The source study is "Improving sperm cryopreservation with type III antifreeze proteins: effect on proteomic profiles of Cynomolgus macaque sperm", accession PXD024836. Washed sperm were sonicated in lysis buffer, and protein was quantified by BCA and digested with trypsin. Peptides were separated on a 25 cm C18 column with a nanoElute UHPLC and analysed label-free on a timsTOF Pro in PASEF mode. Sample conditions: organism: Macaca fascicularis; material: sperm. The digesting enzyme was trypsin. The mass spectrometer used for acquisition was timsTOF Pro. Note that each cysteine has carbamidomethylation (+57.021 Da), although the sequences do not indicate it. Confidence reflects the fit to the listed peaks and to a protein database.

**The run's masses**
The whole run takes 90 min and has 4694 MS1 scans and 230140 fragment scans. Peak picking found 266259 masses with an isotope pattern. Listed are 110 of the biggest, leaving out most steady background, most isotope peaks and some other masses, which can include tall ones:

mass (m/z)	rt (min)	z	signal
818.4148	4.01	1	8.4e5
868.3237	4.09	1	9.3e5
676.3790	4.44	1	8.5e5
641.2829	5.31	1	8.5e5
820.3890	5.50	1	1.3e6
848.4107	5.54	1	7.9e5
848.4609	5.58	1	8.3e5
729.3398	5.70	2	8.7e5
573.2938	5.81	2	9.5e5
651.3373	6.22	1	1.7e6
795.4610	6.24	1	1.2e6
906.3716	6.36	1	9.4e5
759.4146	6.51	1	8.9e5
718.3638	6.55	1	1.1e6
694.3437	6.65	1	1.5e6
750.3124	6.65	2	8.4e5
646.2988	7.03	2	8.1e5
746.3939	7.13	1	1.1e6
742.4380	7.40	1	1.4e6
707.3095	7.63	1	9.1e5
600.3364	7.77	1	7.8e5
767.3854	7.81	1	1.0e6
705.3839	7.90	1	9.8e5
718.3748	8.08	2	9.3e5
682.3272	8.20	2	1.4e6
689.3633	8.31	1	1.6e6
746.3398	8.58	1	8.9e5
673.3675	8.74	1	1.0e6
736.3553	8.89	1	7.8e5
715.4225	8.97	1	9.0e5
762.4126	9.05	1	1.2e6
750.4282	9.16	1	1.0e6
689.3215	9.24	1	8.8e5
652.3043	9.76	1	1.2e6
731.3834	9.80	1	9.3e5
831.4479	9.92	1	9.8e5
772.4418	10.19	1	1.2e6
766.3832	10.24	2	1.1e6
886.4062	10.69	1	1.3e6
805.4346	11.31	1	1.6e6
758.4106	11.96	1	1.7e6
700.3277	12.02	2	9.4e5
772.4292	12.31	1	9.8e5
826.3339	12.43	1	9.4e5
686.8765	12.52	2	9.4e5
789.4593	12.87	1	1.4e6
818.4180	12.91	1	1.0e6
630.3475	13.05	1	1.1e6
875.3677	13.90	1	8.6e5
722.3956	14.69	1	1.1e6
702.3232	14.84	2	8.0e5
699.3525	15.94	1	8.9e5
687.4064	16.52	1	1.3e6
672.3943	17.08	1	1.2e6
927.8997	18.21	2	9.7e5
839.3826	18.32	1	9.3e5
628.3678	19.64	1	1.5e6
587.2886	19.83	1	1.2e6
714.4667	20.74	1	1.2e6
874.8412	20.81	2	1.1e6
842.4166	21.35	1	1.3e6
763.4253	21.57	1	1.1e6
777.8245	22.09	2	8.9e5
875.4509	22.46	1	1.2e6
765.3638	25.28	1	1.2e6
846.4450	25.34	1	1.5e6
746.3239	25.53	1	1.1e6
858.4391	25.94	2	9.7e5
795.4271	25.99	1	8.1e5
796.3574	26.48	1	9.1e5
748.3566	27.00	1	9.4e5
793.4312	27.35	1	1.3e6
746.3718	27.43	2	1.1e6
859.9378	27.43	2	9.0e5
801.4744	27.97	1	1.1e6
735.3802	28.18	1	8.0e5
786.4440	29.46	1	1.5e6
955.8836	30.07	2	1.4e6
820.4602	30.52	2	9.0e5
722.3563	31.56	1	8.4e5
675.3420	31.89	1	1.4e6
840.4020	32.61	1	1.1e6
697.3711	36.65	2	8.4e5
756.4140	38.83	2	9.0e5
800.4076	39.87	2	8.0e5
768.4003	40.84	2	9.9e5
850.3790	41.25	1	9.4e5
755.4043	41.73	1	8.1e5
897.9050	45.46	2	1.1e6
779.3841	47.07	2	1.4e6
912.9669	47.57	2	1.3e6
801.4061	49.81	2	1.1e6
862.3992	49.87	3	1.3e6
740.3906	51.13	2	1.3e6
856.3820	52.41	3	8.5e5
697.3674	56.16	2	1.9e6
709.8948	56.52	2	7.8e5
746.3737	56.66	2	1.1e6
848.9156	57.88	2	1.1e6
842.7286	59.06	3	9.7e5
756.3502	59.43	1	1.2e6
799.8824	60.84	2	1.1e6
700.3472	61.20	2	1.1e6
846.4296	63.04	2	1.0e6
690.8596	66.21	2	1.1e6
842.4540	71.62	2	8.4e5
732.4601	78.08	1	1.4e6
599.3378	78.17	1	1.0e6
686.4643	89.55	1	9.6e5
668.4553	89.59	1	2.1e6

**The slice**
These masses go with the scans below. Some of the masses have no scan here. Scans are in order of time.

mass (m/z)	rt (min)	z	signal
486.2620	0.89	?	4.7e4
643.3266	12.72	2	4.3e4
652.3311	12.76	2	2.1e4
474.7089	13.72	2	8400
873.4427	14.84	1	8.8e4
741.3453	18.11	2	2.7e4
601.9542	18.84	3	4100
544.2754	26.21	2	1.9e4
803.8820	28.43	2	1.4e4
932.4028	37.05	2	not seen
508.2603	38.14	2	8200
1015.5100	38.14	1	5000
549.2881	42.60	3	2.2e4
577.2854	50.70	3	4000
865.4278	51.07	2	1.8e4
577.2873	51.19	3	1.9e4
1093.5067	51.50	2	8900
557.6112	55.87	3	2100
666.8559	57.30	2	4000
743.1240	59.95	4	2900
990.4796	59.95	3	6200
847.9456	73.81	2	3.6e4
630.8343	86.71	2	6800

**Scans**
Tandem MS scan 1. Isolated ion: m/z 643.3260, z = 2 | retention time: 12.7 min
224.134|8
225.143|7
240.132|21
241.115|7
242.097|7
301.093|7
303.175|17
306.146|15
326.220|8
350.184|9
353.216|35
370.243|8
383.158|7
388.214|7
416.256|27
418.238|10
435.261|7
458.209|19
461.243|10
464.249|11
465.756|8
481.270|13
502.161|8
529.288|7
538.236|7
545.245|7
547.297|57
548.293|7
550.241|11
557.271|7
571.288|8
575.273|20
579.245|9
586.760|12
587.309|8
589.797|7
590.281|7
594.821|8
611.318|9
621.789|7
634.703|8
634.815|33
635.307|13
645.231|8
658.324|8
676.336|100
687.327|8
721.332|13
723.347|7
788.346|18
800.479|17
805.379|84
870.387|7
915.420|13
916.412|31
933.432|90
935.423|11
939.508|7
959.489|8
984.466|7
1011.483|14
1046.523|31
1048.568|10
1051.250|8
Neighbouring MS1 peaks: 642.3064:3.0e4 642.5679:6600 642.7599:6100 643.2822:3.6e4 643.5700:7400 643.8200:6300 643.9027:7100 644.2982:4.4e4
Proposed peptide: (pyro)-EKLQEEMLQR [fair, 70%]
Interpreted peaks:
| m/z | ion |
|---|---|
| 240.132 | b2 |
| 303.175 | y2 |
| 353.216 | b3 |
| 370.243 | internal KLQ |
| 416.256 | y3 |
| 458.209 | y7-H2O 2+ |
| 464.249 | b4-NH3 |
| 481.270 | b4 |
| 529.288 | y4-H2O |
| 547.297 | y4 |
| 634.815 | precursor-NH3 2+ |
| 658.324 | y5-H2O |
| 676.336 | y5 |
| 721.332 | b6-H2O |
| 788.346 | y6-NH3 |
| 805.379 | y6 |
| 870.387 | b7 |
| 915.420 | y7-H2O |
| 916.412 | y7-NH3 |
| 933.432 | y7 |
| 1046.523 | y8 |

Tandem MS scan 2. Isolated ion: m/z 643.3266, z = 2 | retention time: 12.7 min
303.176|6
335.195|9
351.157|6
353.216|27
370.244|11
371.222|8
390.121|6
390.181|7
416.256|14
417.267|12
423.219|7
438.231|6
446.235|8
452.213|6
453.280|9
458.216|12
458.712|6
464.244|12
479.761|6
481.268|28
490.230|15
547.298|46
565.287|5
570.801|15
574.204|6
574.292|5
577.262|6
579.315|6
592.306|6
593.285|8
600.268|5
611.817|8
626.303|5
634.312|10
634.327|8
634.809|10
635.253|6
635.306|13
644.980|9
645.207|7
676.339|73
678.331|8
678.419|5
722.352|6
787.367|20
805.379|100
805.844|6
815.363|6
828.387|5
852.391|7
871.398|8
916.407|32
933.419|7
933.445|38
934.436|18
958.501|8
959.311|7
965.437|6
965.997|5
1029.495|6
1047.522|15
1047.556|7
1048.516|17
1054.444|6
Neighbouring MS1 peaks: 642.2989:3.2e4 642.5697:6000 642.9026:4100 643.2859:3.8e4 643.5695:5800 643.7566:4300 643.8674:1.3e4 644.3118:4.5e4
Proposed peptide: (pyro)-EKLQEEMLQR [fair, 70%]
Interpreted peaks:
| m/z | ion |
|---|---|
| 303.176 | y2 |
| 353.216 | b3 |
| 370.244 | internal KLQ |
| 416.256 | y3 |
| 453.280 | a4 |
| 458.216 | y7-H2O 2+ |
| 458.712 | y7-NH3 2+ |
| 464.244 | b4-NH3 |
| 481.268 | b4 |
| 547.298 | y4 |
| 592.306 | b5-H2O |
| 593.285 | b5-NH3 |
| 634.327 | precursor-H2O 2+ |
| 634.809 | precursor-NH3 2+ |
| 635.306 | precursor-NH3 2+ M+1 |
| 676.339 | y5 |
| 787.367 | y6-H2O |
| 805.379 | y6 |
| 852.391 | b7-H2O |
| 916.407 | y7-NH3 |
| 933.445 | y7 |
| 1029.495 | y8-NH3 |

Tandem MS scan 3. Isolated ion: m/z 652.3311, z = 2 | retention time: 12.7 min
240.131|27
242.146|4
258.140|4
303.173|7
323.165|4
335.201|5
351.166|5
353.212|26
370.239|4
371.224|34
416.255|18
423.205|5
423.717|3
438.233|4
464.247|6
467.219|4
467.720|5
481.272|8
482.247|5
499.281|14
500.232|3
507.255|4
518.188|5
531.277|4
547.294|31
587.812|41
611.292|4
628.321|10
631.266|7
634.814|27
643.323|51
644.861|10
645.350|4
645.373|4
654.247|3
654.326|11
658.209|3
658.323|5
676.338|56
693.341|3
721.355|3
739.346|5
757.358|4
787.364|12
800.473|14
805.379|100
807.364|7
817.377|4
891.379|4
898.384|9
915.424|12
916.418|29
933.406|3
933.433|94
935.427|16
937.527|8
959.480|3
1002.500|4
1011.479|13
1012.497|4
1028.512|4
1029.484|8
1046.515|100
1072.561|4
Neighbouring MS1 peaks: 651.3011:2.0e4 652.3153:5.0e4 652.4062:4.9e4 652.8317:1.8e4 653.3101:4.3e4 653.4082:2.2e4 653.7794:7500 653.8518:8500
Proposed peptide: EKLQEEMLQR [firm, 99%]
Interpreted peaks:
| m/z | ion |
|---|---|
| 240.131 | b2-H2O |
| 242.146 | internal LQ |
| 258.140 | b2 |
| 303.173 | y2 |
| 353.212 | b3-H2O |
| 370.239 | internal KLQ |
| 371.224 | b3 |
| 416.255 | y3 |
| 467.219 | y7 2+ |
| 467.720 | y7 2+ M+1 |
| 481.272 | b4-H2O |
| 499.281 | b4 |
| 518.188 | internal QEEM |
| 547.294 | y4 |
| 587.812 | y9 2+ |
| 611.292 | b5-NH3 |
| 628.321 | b5 |
| 643.323 | precursor-H2O 2+ |
| 658.323 | y5-H2O |
| 676.338 | y5 |
| 739.346 | b6-H2O |
| 757.358 | b6 |
| 787.364 | y6-H2O |
| 805.379 | y6 |
| 915.424 | y7-H2O |
| 933.433 | y7 |
| 1028.512 | y8-H2O |
| 1029.484 | y8-NH3 |
| 1046.515 | y8 |

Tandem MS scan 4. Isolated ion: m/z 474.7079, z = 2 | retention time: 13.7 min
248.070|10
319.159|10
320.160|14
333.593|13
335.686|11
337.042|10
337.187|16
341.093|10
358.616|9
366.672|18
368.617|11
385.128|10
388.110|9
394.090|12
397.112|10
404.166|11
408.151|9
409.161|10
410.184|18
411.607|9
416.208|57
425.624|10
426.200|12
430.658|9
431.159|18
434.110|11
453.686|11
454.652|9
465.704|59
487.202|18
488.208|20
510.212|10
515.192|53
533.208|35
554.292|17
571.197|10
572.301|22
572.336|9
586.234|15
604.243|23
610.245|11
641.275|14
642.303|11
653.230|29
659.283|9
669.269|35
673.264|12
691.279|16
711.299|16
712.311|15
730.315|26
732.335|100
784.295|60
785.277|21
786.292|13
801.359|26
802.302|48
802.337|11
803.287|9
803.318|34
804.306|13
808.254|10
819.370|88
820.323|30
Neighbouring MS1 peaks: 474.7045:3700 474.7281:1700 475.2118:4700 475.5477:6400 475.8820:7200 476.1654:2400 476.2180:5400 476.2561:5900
Proposed peptide: no peptide assigned

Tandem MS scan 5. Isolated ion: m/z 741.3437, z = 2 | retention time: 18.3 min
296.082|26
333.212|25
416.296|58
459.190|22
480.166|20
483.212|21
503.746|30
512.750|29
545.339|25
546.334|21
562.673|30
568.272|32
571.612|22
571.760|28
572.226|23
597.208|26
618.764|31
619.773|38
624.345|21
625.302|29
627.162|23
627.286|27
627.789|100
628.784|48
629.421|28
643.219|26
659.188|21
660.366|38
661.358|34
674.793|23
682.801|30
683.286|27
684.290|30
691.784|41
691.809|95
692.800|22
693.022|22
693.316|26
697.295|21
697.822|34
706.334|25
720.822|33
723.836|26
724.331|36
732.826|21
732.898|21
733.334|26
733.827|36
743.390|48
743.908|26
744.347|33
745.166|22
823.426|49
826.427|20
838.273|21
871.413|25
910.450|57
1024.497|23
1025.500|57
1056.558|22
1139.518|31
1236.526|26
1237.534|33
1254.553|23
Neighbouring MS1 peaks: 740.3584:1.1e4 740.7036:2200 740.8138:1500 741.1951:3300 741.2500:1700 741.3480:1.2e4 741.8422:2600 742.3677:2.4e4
Proposed peptide: VENDNSYDELKR [firm, 99%]
Interpreted peaks:
| m/z | ion |
|---|---|
| 416.296 | y3 |
| 480.166 | internal DNSY |
| 503.746 | y8-H2O 2+ |
| 512.750 | y8 2+ |
| 545.339 | y4 |
| 572.226 | b5 |
| 618.764 | y10-NH3 2+ |
| 627.286 | y10 2+ |
| 660.366 | y5 |
| 682.801 | y11-H2O 2+ |
| 683.286 | y11-NH3 2+ |
| 691.809 | y11 2+ |
| 732.826 | precursor-NH3 2+ |
| 823.426 | y6 |
| 910.450 | y7 |
| 1024.497 | y8 |
| 1139.518 | y9 |
| 1236.526 | y10-NH3 |
| 1237.534 | y10-NH3 M+1 |

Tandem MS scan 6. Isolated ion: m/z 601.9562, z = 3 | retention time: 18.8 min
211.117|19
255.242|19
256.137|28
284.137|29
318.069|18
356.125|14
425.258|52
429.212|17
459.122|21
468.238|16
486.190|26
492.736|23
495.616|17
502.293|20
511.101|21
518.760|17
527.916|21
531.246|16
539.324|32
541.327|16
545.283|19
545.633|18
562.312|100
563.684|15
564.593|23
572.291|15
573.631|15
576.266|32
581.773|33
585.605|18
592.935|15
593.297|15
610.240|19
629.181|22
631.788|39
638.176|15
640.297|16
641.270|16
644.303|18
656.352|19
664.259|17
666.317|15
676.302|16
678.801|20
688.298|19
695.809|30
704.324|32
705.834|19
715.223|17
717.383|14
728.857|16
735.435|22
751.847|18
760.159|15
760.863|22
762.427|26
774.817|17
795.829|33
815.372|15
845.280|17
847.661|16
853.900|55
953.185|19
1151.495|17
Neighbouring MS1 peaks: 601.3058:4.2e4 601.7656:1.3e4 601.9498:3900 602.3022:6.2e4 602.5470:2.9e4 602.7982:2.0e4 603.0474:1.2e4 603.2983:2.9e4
Proposed peptide: PWLQQDNCSLHHLR [firm, 99%]
Interpreted peaks:
| m/z | ion |
|---|---|
| 256.137 | a2 |
| 284.137 | b2 |
| 425.258 | y3 |
| 486.190 | internal QQDN |
| 518.760 | y8 2+ |
| 545.283 | y4-NH3 |
| 562.312 | y4 |
| 576.266 | y9 2+ |
| 631.788 | y10-NH3 2+ |
| 640.297 | y10 2+ |
| 695.809 | y11-NH3 2+ |
| 704.324 | y11 2+ |
| 751.847 | y12-H2O 2+ |
| 760.863 | y12 2+ |
| 762.427 | y6 |
| 815.372 | b13 2+ |
| 853.900 | y13 2+ |

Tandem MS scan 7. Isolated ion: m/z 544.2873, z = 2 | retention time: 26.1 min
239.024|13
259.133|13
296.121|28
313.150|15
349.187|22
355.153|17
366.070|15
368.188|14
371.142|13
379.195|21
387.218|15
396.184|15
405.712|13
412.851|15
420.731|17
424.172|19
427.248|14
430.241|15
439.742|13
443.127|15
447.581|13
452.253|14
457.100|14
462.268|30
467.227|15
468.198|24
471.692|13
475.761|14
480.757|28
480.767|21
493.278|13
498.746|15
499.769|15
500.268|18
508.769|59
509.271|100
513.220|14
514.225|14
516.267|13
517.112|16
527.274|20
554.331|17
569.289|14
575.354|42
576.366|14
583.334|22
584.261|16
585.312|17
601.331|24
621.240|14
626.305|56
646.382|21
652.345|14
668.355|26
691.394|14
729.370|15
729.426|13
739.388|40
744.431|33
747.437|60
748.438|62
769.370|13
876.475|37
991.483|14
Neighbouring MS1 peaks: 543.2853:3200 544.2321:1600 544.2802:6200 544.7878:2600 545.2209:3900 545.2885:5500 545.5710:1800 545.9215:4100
Proposed peptide: AGT(-h2o)ETAILAMK [good, 85%]
Interpreted peaks:
| m/z | ion |
|---|---|
| 349.187 | y3 |
| 424.172 | b5-H2O |
| 462.268 | y4 |
| 499.769 | y10-H2O 2+ |
| 500.268 | y10-H2O 2+ M+1 |
| 508.769 | y10 2+ |
| 513.220 | b6 |
| 575.354 | y5 |
| 626.305 | b7 |
| 646.382 | y6 |
| 729.426 | y7-H2O |
| 739.388 | b8 |
| 747.437 | y7 |
| 876.475 | y8 |

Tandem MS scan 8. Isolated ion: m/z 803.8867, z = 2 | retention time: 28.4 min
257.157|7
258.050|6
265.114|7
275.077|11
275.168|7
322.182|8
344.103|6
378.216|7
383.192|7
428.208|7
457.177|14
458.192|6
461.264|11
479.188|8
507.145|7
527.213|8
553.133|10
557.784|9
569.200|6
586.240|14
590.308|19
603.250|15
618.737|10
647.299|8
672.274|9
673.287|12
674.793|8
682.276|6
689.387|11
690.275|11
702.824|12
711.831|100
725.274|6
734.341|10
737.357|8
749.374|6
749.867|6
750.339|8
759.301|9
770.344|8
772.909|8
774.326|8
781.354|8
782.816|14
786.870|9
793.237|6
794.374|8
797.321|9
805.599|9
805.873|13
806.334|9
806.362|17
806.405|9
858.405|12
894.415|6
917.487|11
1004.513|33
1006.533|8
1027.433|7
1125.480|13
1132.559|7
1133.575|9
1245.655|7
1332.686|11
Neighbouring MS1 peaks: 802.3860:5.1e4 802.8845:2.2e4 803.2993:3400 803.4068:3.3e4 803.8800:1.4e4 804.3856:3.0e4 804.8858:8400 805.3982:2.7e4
Proposed peptide: NCSLQSIDVESVQK [firm, 99%]
Interpreted peaks:
| m/z | ion |
|---|---|
| 257.157 | y2-H2O |
| 258.050 | b2-NH3 |
| 275.077 | b2 |
| 275.168 | y2 |
| 344.103 | b3-H2O |
| 457.177 | b4-H2O |
| 461.264 | y4 |
| 557.784 | y10-H2O 2+ |
| 590.308 | y5 |
| 603.250 | b5 |
| 672.274 | b6-H2O |
| 690.275 | b6 |
| 917.487 | y8 |
| 1004.513 | y9 |
| 1132.559 | y10 |
| 1245.655 | y11 |
| 1332.686 | y12 |

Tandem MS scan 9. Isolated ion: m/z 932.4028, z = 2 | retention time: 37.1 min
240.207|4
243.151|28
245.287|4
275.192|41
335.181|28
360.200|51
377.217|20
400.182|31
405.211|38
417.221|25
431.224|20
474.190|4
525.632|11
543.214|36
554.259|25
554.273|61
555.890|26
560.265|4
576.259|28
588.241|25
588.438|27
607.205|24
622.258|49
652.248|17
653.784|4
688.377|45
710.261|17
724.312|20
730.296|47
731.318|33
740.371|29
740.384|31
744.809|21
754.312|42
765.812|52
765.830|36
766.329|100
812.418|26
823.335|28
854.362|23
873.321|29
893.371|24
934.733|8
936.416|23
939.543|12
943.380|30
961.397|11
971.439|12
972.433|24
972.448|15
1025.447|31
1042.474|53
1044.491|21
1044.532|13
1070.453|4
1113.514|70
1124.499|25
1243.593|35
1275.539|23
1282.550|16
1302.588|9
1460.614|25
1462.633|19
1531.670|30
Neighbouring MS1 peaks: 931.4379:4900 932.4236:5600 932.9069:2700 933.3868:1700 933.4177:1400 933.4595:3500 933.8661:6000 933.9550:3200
Proposed peptide: GLYACGEAACASVHGANR [firm, 99%]
Interpreted peaks:
| m/z | ion |
|---|---|
| 360.200 | y3 |
| 377.217 | a4 |
| 405.211 | b4 |
| 417.221 | y4 |
| 554.273 | y5 |
| 622.258 | b6 |
| 724.312 | b14 2+ |
| 730.296 | y14 2+ |
| 740.384 | y7 |
| 765.830 | y15 2+ |
| 893.371 | b9 |
| 971.439 | y9 |
| 972.448 | y9 M+1 |
| 1025.447 | y10-NH3 |
| 1042.474 | y10 |
| 1113.514 | y11 |
| 1282.550 | y13-NH3 |

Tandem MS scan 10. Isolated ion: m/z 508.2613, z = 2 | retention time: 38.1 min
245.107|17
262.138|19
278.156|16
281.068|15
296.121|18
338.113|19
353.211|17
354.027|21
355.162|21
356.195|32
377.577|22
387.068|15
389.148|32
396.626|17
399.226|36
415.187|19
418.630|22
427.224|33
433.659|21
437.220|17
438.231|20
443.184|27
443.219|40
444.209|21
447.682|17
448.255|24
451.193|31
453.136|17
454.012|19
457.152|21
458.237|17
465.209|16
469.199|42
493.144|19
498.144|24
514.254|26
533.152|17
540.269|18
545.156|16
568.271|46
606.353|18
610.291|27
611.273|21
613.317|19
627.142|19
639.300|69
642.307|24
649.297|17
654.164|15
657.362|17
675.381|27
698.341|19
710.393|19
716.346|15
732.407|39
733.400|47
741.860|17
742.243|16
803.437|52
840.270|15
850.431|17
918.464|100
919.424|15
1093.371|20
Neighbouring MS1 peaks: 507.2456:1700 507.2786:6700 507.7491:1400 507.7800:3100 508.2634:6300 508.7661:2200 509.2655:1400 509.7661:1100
Proposed peptide: PDAGAGVAVMK [firm, 99%]
Interpreted peaks:
| m/z | ion |
|---|---|
| 278.156 | y2 |
| 448.255 | y4 |
| 451.193 | b6-H2O |
| 469.199 | b6 |
| 540.269 | a7 |
| 568.271 | b7 |
| 639.300 | b8 |
| 675.381 | y7 |
| 732.407 | y8 |
| 803.437 | y9 |
| 918.464 | y10 |

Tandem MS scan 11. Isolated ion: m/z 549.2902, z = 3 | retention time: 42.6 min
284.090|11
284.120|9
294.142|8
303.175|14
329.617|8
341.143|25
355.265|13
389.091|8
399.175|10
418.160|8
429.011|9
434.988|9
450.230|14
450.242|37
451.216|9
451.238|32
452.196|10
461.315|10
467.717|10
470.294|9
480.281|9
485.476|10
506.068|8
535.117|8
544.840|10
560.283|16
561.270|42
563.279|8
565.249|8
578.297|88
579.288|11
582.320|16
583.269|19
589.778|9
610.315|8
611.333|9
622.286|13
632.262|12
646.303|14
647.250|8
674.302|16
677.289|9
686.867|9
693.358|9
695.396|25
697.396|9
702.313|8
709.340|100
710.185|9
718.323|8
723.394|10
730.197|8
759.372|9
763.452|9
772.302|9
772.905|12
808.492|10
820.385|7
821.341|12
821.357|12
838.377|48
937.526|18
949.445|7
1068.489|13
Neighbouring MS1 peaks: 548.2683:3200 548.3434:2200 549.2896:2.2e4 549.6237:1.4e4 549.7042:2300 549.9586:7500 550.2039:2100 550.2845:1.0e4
Proposed peptide: LLKPQDLEMQFQR [firm, 99%]
Interpreted peaks:
| m/z | ion |
|---|---|
| 303.175 | y2 |
| 341.143 | internal PQD |
| 355.265 | b3 |
| 450.242 | y3 |
| 467.717 | y7-NH3 2+ |
| 561.270 | y4-NH3 |
| 578.297 | y4 |
| 583.269 | internal PQDLE |
| 646.303 | y10 2+ |
| 695.396 | b6 |
| 709.340 | y5 |
| 808.492 | b7 |
| 821.357 | y6-NH3 |
| 838.377 | y6 |
| 937.526 | b8 |

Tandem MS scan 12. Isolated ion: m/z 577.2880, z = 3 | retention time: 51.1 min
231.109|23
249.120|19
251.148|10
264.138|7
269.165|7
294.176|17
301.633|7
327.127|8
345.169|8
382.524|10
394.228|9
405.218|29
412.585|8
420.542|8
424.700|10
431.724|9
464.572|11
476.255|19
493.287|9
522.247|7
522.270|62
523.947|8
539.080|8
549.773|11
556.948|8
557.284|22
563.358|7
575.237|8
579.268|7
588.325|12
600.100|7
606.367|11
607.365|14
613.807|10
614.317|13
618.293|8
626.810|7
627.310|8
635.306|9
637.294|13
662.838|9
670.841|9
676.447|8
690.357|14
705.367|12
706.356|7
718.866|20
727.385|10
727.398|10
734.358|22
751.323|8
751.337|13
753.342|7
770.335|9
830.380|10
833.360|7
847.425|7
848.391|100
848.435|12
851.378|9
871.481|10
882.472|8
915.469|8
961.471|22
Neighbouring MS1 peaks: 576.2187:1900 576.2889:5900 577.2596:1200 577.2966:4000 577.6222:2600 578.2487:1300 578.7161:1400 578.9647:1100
Proposed peptide: EFALK(carb)HLPNDPMFK [good, 85%]
Interpreted peaks:
| m/z | ion |
|---|---|
| 249.120 | a2 |
| 294.176 | y2 |
| 327.127 | internal PND |
| 424.700 | y7 2+ |
| 493.287 | internal ALK(carb)H |
| 522.270 | y4 |
| 549.773 | y9 2+ |
| 614.317 | b5-H2O |
| 626.810 | y10-NH3 2+ |
| 627.310 | y10-NH3 2+ M+1 |
| 635.306 | y10 2+ |
| 637.294 | y5 |
| 718.866 | y12-NH3 2+ |
| 727.385 | y12 2+ |
| 751.337 | y6 |
| 830.380 | y7-H2O |
| 848.391 | y7 |
| 882.472 | b7 |
| 961.471 | y8 |

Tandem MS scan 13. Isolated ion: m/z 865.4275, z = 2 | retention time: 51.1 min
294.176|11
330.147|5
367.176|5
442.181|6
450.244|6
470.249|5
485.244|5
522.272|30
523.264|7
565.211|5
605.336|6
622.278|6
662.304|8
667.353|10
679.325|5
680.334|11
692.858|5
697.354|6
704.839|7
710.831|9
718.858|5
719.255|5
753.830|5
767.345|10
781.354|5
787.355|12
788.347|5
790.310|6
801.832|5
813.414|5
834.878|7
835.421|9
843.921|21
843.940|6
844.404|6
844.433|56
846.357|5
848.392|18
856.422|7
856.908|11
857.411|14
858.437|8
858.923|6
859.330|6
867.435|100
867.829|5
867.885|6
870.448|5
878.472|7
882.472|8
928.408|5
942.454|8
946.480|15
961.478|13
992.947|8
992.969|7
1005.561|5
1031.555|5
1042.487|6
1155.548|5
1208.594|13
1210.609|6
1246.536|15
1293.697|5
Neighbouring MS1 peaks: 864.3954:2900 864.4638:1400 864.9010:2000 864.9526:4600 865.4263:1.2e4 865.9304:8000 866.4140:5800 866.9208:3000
The same neutral mass and time as scan 12, whose b7, y2, y4, y7 and y8 recur. So this is probably the same peptide, though this scan can't settle it alone.
Proposed peptide: unknown

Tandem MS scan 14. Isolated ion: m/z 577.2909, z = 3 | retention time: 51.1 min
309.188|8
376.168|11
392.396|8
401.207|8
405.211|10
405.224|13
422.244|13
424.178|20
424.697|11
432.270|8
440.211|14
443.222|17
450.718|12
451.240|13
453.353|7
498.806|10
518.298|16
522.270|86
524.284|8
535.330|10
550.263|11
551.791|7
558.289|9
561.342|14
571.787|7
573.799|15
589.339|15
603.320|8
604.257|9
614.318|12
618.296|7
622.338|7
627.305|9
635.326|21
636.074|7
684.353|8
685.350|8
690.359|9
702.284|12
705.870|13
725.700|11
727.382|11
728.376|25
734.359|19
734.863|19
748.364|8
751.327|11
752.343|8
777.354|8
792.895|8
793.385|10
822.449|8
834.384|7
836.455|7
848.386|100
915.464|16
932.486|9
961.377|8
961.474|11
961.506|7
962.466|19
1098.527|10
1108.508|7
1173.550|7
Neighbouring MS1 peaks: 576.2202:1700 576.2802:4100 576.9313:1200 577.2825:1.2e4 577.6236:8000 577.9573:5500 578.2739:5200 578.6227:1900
Proposed peptide: EFALK(carb)HLPNDPMFK [tentative, 40%]
Interpreted peaks:
| m/z | ion |
|---|---|
| 376.168 | y6 2+ |
| 422.244 | internal LK(carb)H |
| 424.178 | internal PNDP |
| 424.697 | y7 2+ |
| 440.211 | internal LPND |
| 443.222 | b4-H2O |
| 522.270 | y4 |
| 535.330 | internal LK(carb)HL |
| 614.318 | b5-H2O |
| 635.326 | y10 2+ |
| 702.284 | internal PNDPMF |
| 727.382 | y12 2+ |
| 751.327 | y6 |
| 848.386 | y7 |
| 961.474 | y8 |
| 961.506 | b8-H2O |
| 1098.527 | y9 |

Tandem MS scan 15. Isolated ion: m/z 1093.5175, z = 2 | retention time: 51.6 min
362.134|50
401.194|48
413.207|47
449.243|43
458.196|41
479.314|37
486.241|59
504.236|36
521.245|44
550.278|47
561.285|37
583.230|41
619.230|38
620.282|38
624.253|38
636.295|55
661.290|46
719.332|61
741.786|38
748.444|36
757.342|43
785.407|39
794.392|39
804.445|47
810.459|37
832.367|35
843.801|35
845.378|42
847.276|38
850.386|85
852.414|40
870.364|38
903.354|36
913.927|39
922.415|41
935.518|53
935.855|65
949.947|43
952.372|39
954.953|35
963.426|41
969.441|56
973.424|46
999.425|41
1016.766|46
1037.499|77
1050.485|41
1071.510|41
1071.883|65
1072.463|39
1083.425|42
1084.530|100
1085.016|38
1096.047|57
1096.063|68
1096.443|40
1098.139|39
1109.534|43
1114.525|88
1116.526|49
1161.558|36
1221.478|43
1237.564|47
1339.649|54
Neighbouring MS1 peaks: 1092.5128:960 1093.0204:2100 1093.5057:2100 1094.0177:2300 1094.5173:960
Proposed peptide: no confident match

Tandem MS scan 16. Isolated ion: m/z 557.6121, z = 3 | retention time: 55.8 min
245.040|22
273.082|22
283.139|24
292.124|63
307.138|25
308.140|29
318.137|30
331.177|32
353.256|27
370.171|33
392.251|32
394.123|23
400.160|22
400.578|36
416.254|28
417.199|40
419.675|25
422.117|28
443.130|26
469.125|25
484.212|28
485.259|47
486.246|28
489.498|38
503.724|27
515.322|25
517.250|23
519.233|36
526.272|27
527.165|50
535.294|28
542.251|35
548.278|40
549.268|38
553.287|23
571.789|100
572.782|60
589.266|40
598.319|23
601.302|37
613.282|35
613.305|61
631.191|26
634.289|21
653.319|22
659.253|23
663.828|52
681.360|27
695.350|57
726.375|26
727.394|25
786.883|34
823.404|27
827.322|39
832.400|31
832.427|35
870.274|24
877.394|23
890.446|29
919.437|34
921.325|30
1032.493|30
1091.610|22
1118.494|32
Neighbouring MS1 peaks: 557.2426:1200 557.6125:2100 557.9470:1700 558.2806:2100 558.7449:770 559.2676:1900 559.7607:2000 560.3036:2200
Proposed peptide: VTFYQLSHFLQCK [good, 90%]
Interpreted peaks:
| m/z | ion |
|---|---|
| 307.138 | y2 |
| 548.278 | y4 |
| 571.789 | y9-H2O 2+ |
| 653.319 | y10-H2O 2+ |
| 695.350 | y5 |
| 832.400 | y6 |
| 919.437 | y7 |

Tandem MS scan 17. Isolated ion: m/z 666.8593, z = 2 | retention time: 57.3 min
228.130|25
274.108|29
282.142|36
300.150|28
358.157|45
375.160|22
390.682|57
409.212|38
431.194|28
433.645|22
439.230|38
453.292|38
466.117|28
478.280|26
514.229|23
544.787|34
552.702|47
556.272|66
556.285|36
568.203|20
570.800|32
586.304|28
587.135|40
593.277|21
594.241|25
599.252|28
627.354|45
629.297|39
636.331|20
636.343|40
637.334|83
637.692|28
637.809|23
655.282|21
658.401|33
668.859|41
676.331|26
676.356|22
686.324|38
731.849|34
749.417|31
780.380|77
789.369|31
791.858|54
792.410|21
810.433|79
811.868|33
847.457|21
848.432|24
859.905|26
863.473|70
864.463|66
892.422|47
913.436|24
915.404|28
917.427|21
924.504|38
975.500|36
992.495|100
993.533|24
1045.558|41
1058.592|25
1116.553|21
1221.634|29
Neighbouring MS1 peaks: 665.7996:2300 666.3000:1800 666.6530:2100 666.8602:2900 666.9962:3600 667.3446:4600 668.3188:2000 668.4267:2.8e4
Proposed peptide: LNIENLNLSFR [good, 90%]
Interpreted peaks:
| m/z | ion |
|---|---|
| 228.130 | b2 |
| 409.212 | y3 |
| 544.787 | y9-NH3 2+ |
| 636.343 | y5 |
| 749.417 | y6 |
| 863.473 | y7 |
| 924.504 | b8 |
| 992.495 | y8 |
| 993.533 | b9-H2O |

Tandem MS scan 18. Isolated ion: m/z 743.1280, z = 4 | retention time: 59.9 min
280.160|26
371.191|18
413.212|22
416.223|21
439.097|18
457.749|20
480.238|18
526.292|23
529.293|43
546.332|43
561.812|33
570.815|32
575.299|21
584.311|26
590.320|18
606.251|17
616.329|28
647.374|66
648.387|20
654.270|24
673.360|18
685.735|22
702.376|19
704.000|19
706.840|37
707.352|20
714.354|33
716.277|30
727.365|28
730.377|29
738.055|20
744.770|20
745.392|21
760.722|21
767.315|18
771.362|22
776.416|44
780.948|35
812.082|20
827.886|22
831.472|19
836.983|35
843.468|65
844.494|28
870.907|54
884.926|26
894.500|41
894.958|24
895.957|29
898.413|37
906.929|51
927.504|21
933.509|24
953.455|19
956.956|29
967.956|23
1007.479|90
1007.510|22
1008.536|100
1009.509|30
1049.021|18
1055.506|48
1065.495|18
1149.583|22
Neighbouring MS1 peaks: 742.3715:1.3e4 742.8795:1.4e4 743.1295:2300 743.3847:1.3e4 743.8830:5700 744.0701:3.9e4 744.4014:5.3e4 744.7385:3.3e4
Proposed peptide: VQGQLFGILTTAAQEGGHNDGVETIK(carb)SR [tentative, 40%]
Interpreted peaks:
| m/z | ion |
|---|---|
| 413.212 | b4 |
| 416.223 | y3-NH3 |
| 457.749 | y8-H2O 2+ |
| 526.292 | b5 |
| 546.332 | y4 |
| 647.374 | y5 |
| 673.360 | b6 |
| 706.840 | y13 2+ |
| 730.377 | b7 |
| 771.362 | y14 2+ |
| 776.416 | y6 |
| 843.468 | b8 |
| 870.907 | y16 2+ |
| 895.957 | b18-H2O 2+ |
| 953.455 | b19-NH3 2+ |
| 956.956 | y18 2+ |
| 1007.479 | y19 2+ |
| 1055.506 | y20-NH3 2+ |

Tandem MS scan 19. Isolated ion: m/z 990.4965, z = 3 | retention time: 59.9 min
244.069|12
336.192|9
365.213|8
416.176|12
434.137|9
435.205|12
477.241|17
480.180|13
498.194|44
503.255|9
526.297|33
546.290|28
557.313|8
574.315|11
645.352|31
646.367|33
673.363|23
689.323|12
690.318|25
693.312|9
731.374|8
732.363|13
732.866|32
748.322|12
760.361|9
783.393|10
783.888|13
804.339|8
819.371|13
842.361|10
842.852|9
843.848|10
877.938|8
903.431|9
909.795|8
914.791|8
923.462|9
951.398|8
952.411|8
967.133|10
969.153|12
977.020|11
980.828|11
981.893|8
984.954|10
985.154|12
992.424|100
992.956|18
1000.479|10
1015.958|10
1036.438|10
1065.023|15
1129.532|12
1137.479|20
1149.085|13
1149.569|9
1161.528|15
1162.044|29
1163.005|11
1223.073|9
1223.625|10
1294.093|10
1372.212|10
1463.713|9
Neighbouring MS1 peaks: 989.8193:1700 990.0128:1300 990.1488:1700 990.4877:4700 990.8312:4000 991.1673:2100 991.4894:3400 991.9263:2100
Proposed peptide: unidentified

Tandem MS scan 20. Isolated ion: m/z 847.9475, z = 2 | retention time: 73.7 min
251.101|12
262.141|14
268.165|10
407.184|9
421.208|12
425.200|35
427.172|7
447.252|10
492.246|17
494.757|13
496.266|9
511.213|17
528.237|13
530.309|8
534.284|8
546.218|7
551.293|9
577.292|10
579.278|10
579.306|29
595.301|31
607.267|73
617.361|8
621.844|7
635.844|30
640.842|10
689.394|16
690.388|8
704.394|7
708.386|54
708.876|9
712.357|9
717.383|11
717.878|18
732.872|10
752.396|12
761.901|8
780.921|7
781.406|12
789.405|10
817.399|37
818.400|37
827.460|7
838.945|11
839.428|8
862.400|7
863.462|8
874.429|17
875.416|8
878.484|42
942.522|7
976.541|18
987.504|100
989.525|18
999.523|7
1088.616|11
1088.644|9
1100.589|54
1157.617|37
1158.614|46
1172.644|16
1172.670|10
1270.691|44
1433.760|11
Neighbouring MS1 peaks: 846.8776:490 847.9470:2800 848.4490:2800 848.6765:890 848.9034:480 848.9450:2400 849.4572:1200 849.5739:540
Proposed peptide: KYEADPIGIIGLYSGV [firm, 99%]
Interpreted peaks:
| m/z | ion |
|---|---|
| 251.101 | internal YS |
| 262.141 | y3 |
| 268.165 | internal PIG |
| 407.184 | y4-H2O |
| 421.208 | b3 |
| 425.200 | y4 |
| 492.246 | b4 |
| 577.292 | y6-H2O |
| 579.306 | b11 2+ |
| 595.301 | y6 |
| 607.267 | b5 |
| 635.844 | b12 2+ |
| 690.388 | y7-H2O |
| 708.386 | y7 |
| 708.876 | b13-NH3 2+ |
| 717.383 | b13 2+ |
| 717.878 | b13 2+ M+1 |
| 752.396 | b14-NH3 2+ |
| 789.405 | b15 2+ |
| 817.399 | b7 |
| 818.400 | b7 M+1 |
| 838.945 | precursor-H2O 2+ |
| 839.428 | precursor-NH3 2+ |
| 874.429 | b8 |
| 878.484 | y9 |
| 987.504 | b9 |
| 1088.644 | y11 |
| 1100.589 | b10 |
| 1157.617 | b11 |
| 1158.614 | b11 M+1 |
| 1270.691 | b12 |
| 1433.760 | b13 |

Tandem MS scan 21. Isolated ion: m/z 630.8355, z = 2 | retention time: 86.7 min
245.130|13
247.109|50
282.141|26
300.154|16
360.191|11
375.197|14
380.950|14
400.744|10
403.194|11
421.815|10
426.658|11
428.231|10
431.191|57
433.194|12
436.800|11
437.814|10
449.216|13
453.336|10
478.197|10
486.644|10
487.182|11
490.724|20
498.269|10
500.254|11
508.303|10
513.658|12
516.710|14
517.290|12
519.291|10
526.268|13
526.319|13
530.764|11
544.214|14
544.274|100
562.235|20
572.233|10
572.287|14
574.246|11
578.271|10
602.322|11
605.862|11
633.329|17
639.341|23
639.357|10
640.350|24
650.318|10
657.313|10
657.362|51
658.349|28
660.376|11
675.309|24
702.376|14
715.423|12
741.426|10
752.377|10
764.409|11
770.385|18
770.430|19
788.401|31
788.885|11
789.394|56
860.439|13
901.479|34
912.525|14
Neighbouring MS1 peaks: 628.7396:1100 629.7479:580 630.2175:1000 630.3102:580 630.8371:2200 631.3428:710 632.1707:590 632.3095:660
Proposed peptide: MIIPTTMLLPM [firm, 99%]
Interpreted peaks:
| m/z | ion |
|---|---|
| 245.130 | b2 |
| 247.109 | y2 |
| 360.191 | y3 |
| 639.357 | b6-H2O |
| 657.362 | b6 |
| 770.385 | b7-H2O |
| 788.401 | b7 |
| 901.479 | b8 |

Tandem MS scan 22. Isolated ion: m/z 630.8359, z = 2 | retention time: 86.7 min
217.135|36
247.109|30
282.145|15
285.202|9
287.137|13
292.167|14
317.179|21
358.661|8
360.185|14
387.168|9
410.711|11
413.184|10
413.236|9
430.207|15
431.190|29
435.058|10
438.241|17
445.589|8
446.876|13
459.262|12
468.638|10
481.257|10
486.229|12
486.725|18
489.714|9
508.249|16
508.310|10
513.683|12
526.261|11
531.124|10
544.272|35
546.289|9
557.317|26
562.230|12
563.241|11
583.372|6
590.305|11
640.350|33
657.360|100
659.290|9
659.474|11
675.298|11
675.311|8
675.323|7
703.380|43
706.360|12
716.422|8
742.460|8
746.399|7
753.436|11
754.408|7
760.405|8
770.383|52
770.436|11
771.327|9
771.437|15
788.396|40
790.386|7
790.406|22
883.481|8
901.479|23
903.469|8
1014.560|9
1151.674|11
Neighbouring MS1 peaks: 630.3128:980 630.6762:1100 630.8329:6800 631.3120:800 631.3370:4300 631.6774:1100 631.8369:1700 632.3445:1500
Same precursor as scan 21 and at about the same time. Recurring here: that scan's b6, b7, b8 and y2.
Proposed peptide: MIIPTTMLLPM [firm, 98%]
Interpreted peaks:
| m/z | ion |
|---|---|
| 217.135 | a2 |
| 247.109 | y2 |
| 413.236 | internal IPTT |
| 431.190 | internal PTTM |
| 459.262 | internal TMLL |
| 544.272 | internal PTTML |
| 657.360 | b6 |
| 760.405 | a7 |
| 770.383 | b7-H2O |
| 788.396 | b7 |
| 901.479 | b8 |
| 903.469 | y8 |
| 1014.560 | b9 |

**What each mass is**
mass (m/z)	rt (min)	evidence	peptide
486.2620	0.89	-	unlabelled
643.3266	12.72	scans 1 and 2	(pyro)-EKLQEEMLQR (uncertain)
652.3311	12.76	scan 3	EKLQEEMLQR
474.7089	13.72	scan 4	unlabelled
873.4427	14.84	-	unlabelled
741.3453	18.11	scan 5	VENDNSYDELKR
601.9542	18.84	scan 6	PWLQQDNCSLHHLR
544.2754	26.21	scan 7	AGT(-h2o)ETAILAMK
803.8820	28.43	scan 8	NCSLQSIDVESVQK
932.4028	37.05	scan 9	GLYACGEAACASVHGANR
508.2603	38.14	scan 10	PDAGAGVAVMK
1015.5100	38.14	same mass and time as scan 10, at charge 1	PDAGAGVAVMK
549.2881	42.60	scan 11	LLKPQDLEMQFQR
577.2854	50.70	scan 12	EFALK(carb)HLPNDPMFK
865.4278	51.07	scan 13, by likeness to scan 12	EFALK(carb)HLPNDPMFK
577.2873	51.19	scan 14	EFALK(carb)HLPNDPMFK (only a guess)
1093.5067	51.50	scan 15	unlabelled
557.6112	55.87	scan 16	VTFYQLSHFLQCK
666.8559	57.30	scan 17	LNIENLNLSFR
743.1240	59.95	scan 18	VQGQLFGILTTAAQEGGHNDGVETIK(carb)SR (only a guess)
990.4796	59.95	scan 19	unlabelled
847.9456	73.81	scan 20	KYEADPIGIIGLYSGV
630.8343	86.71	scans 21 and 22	MIIPTTMLLPM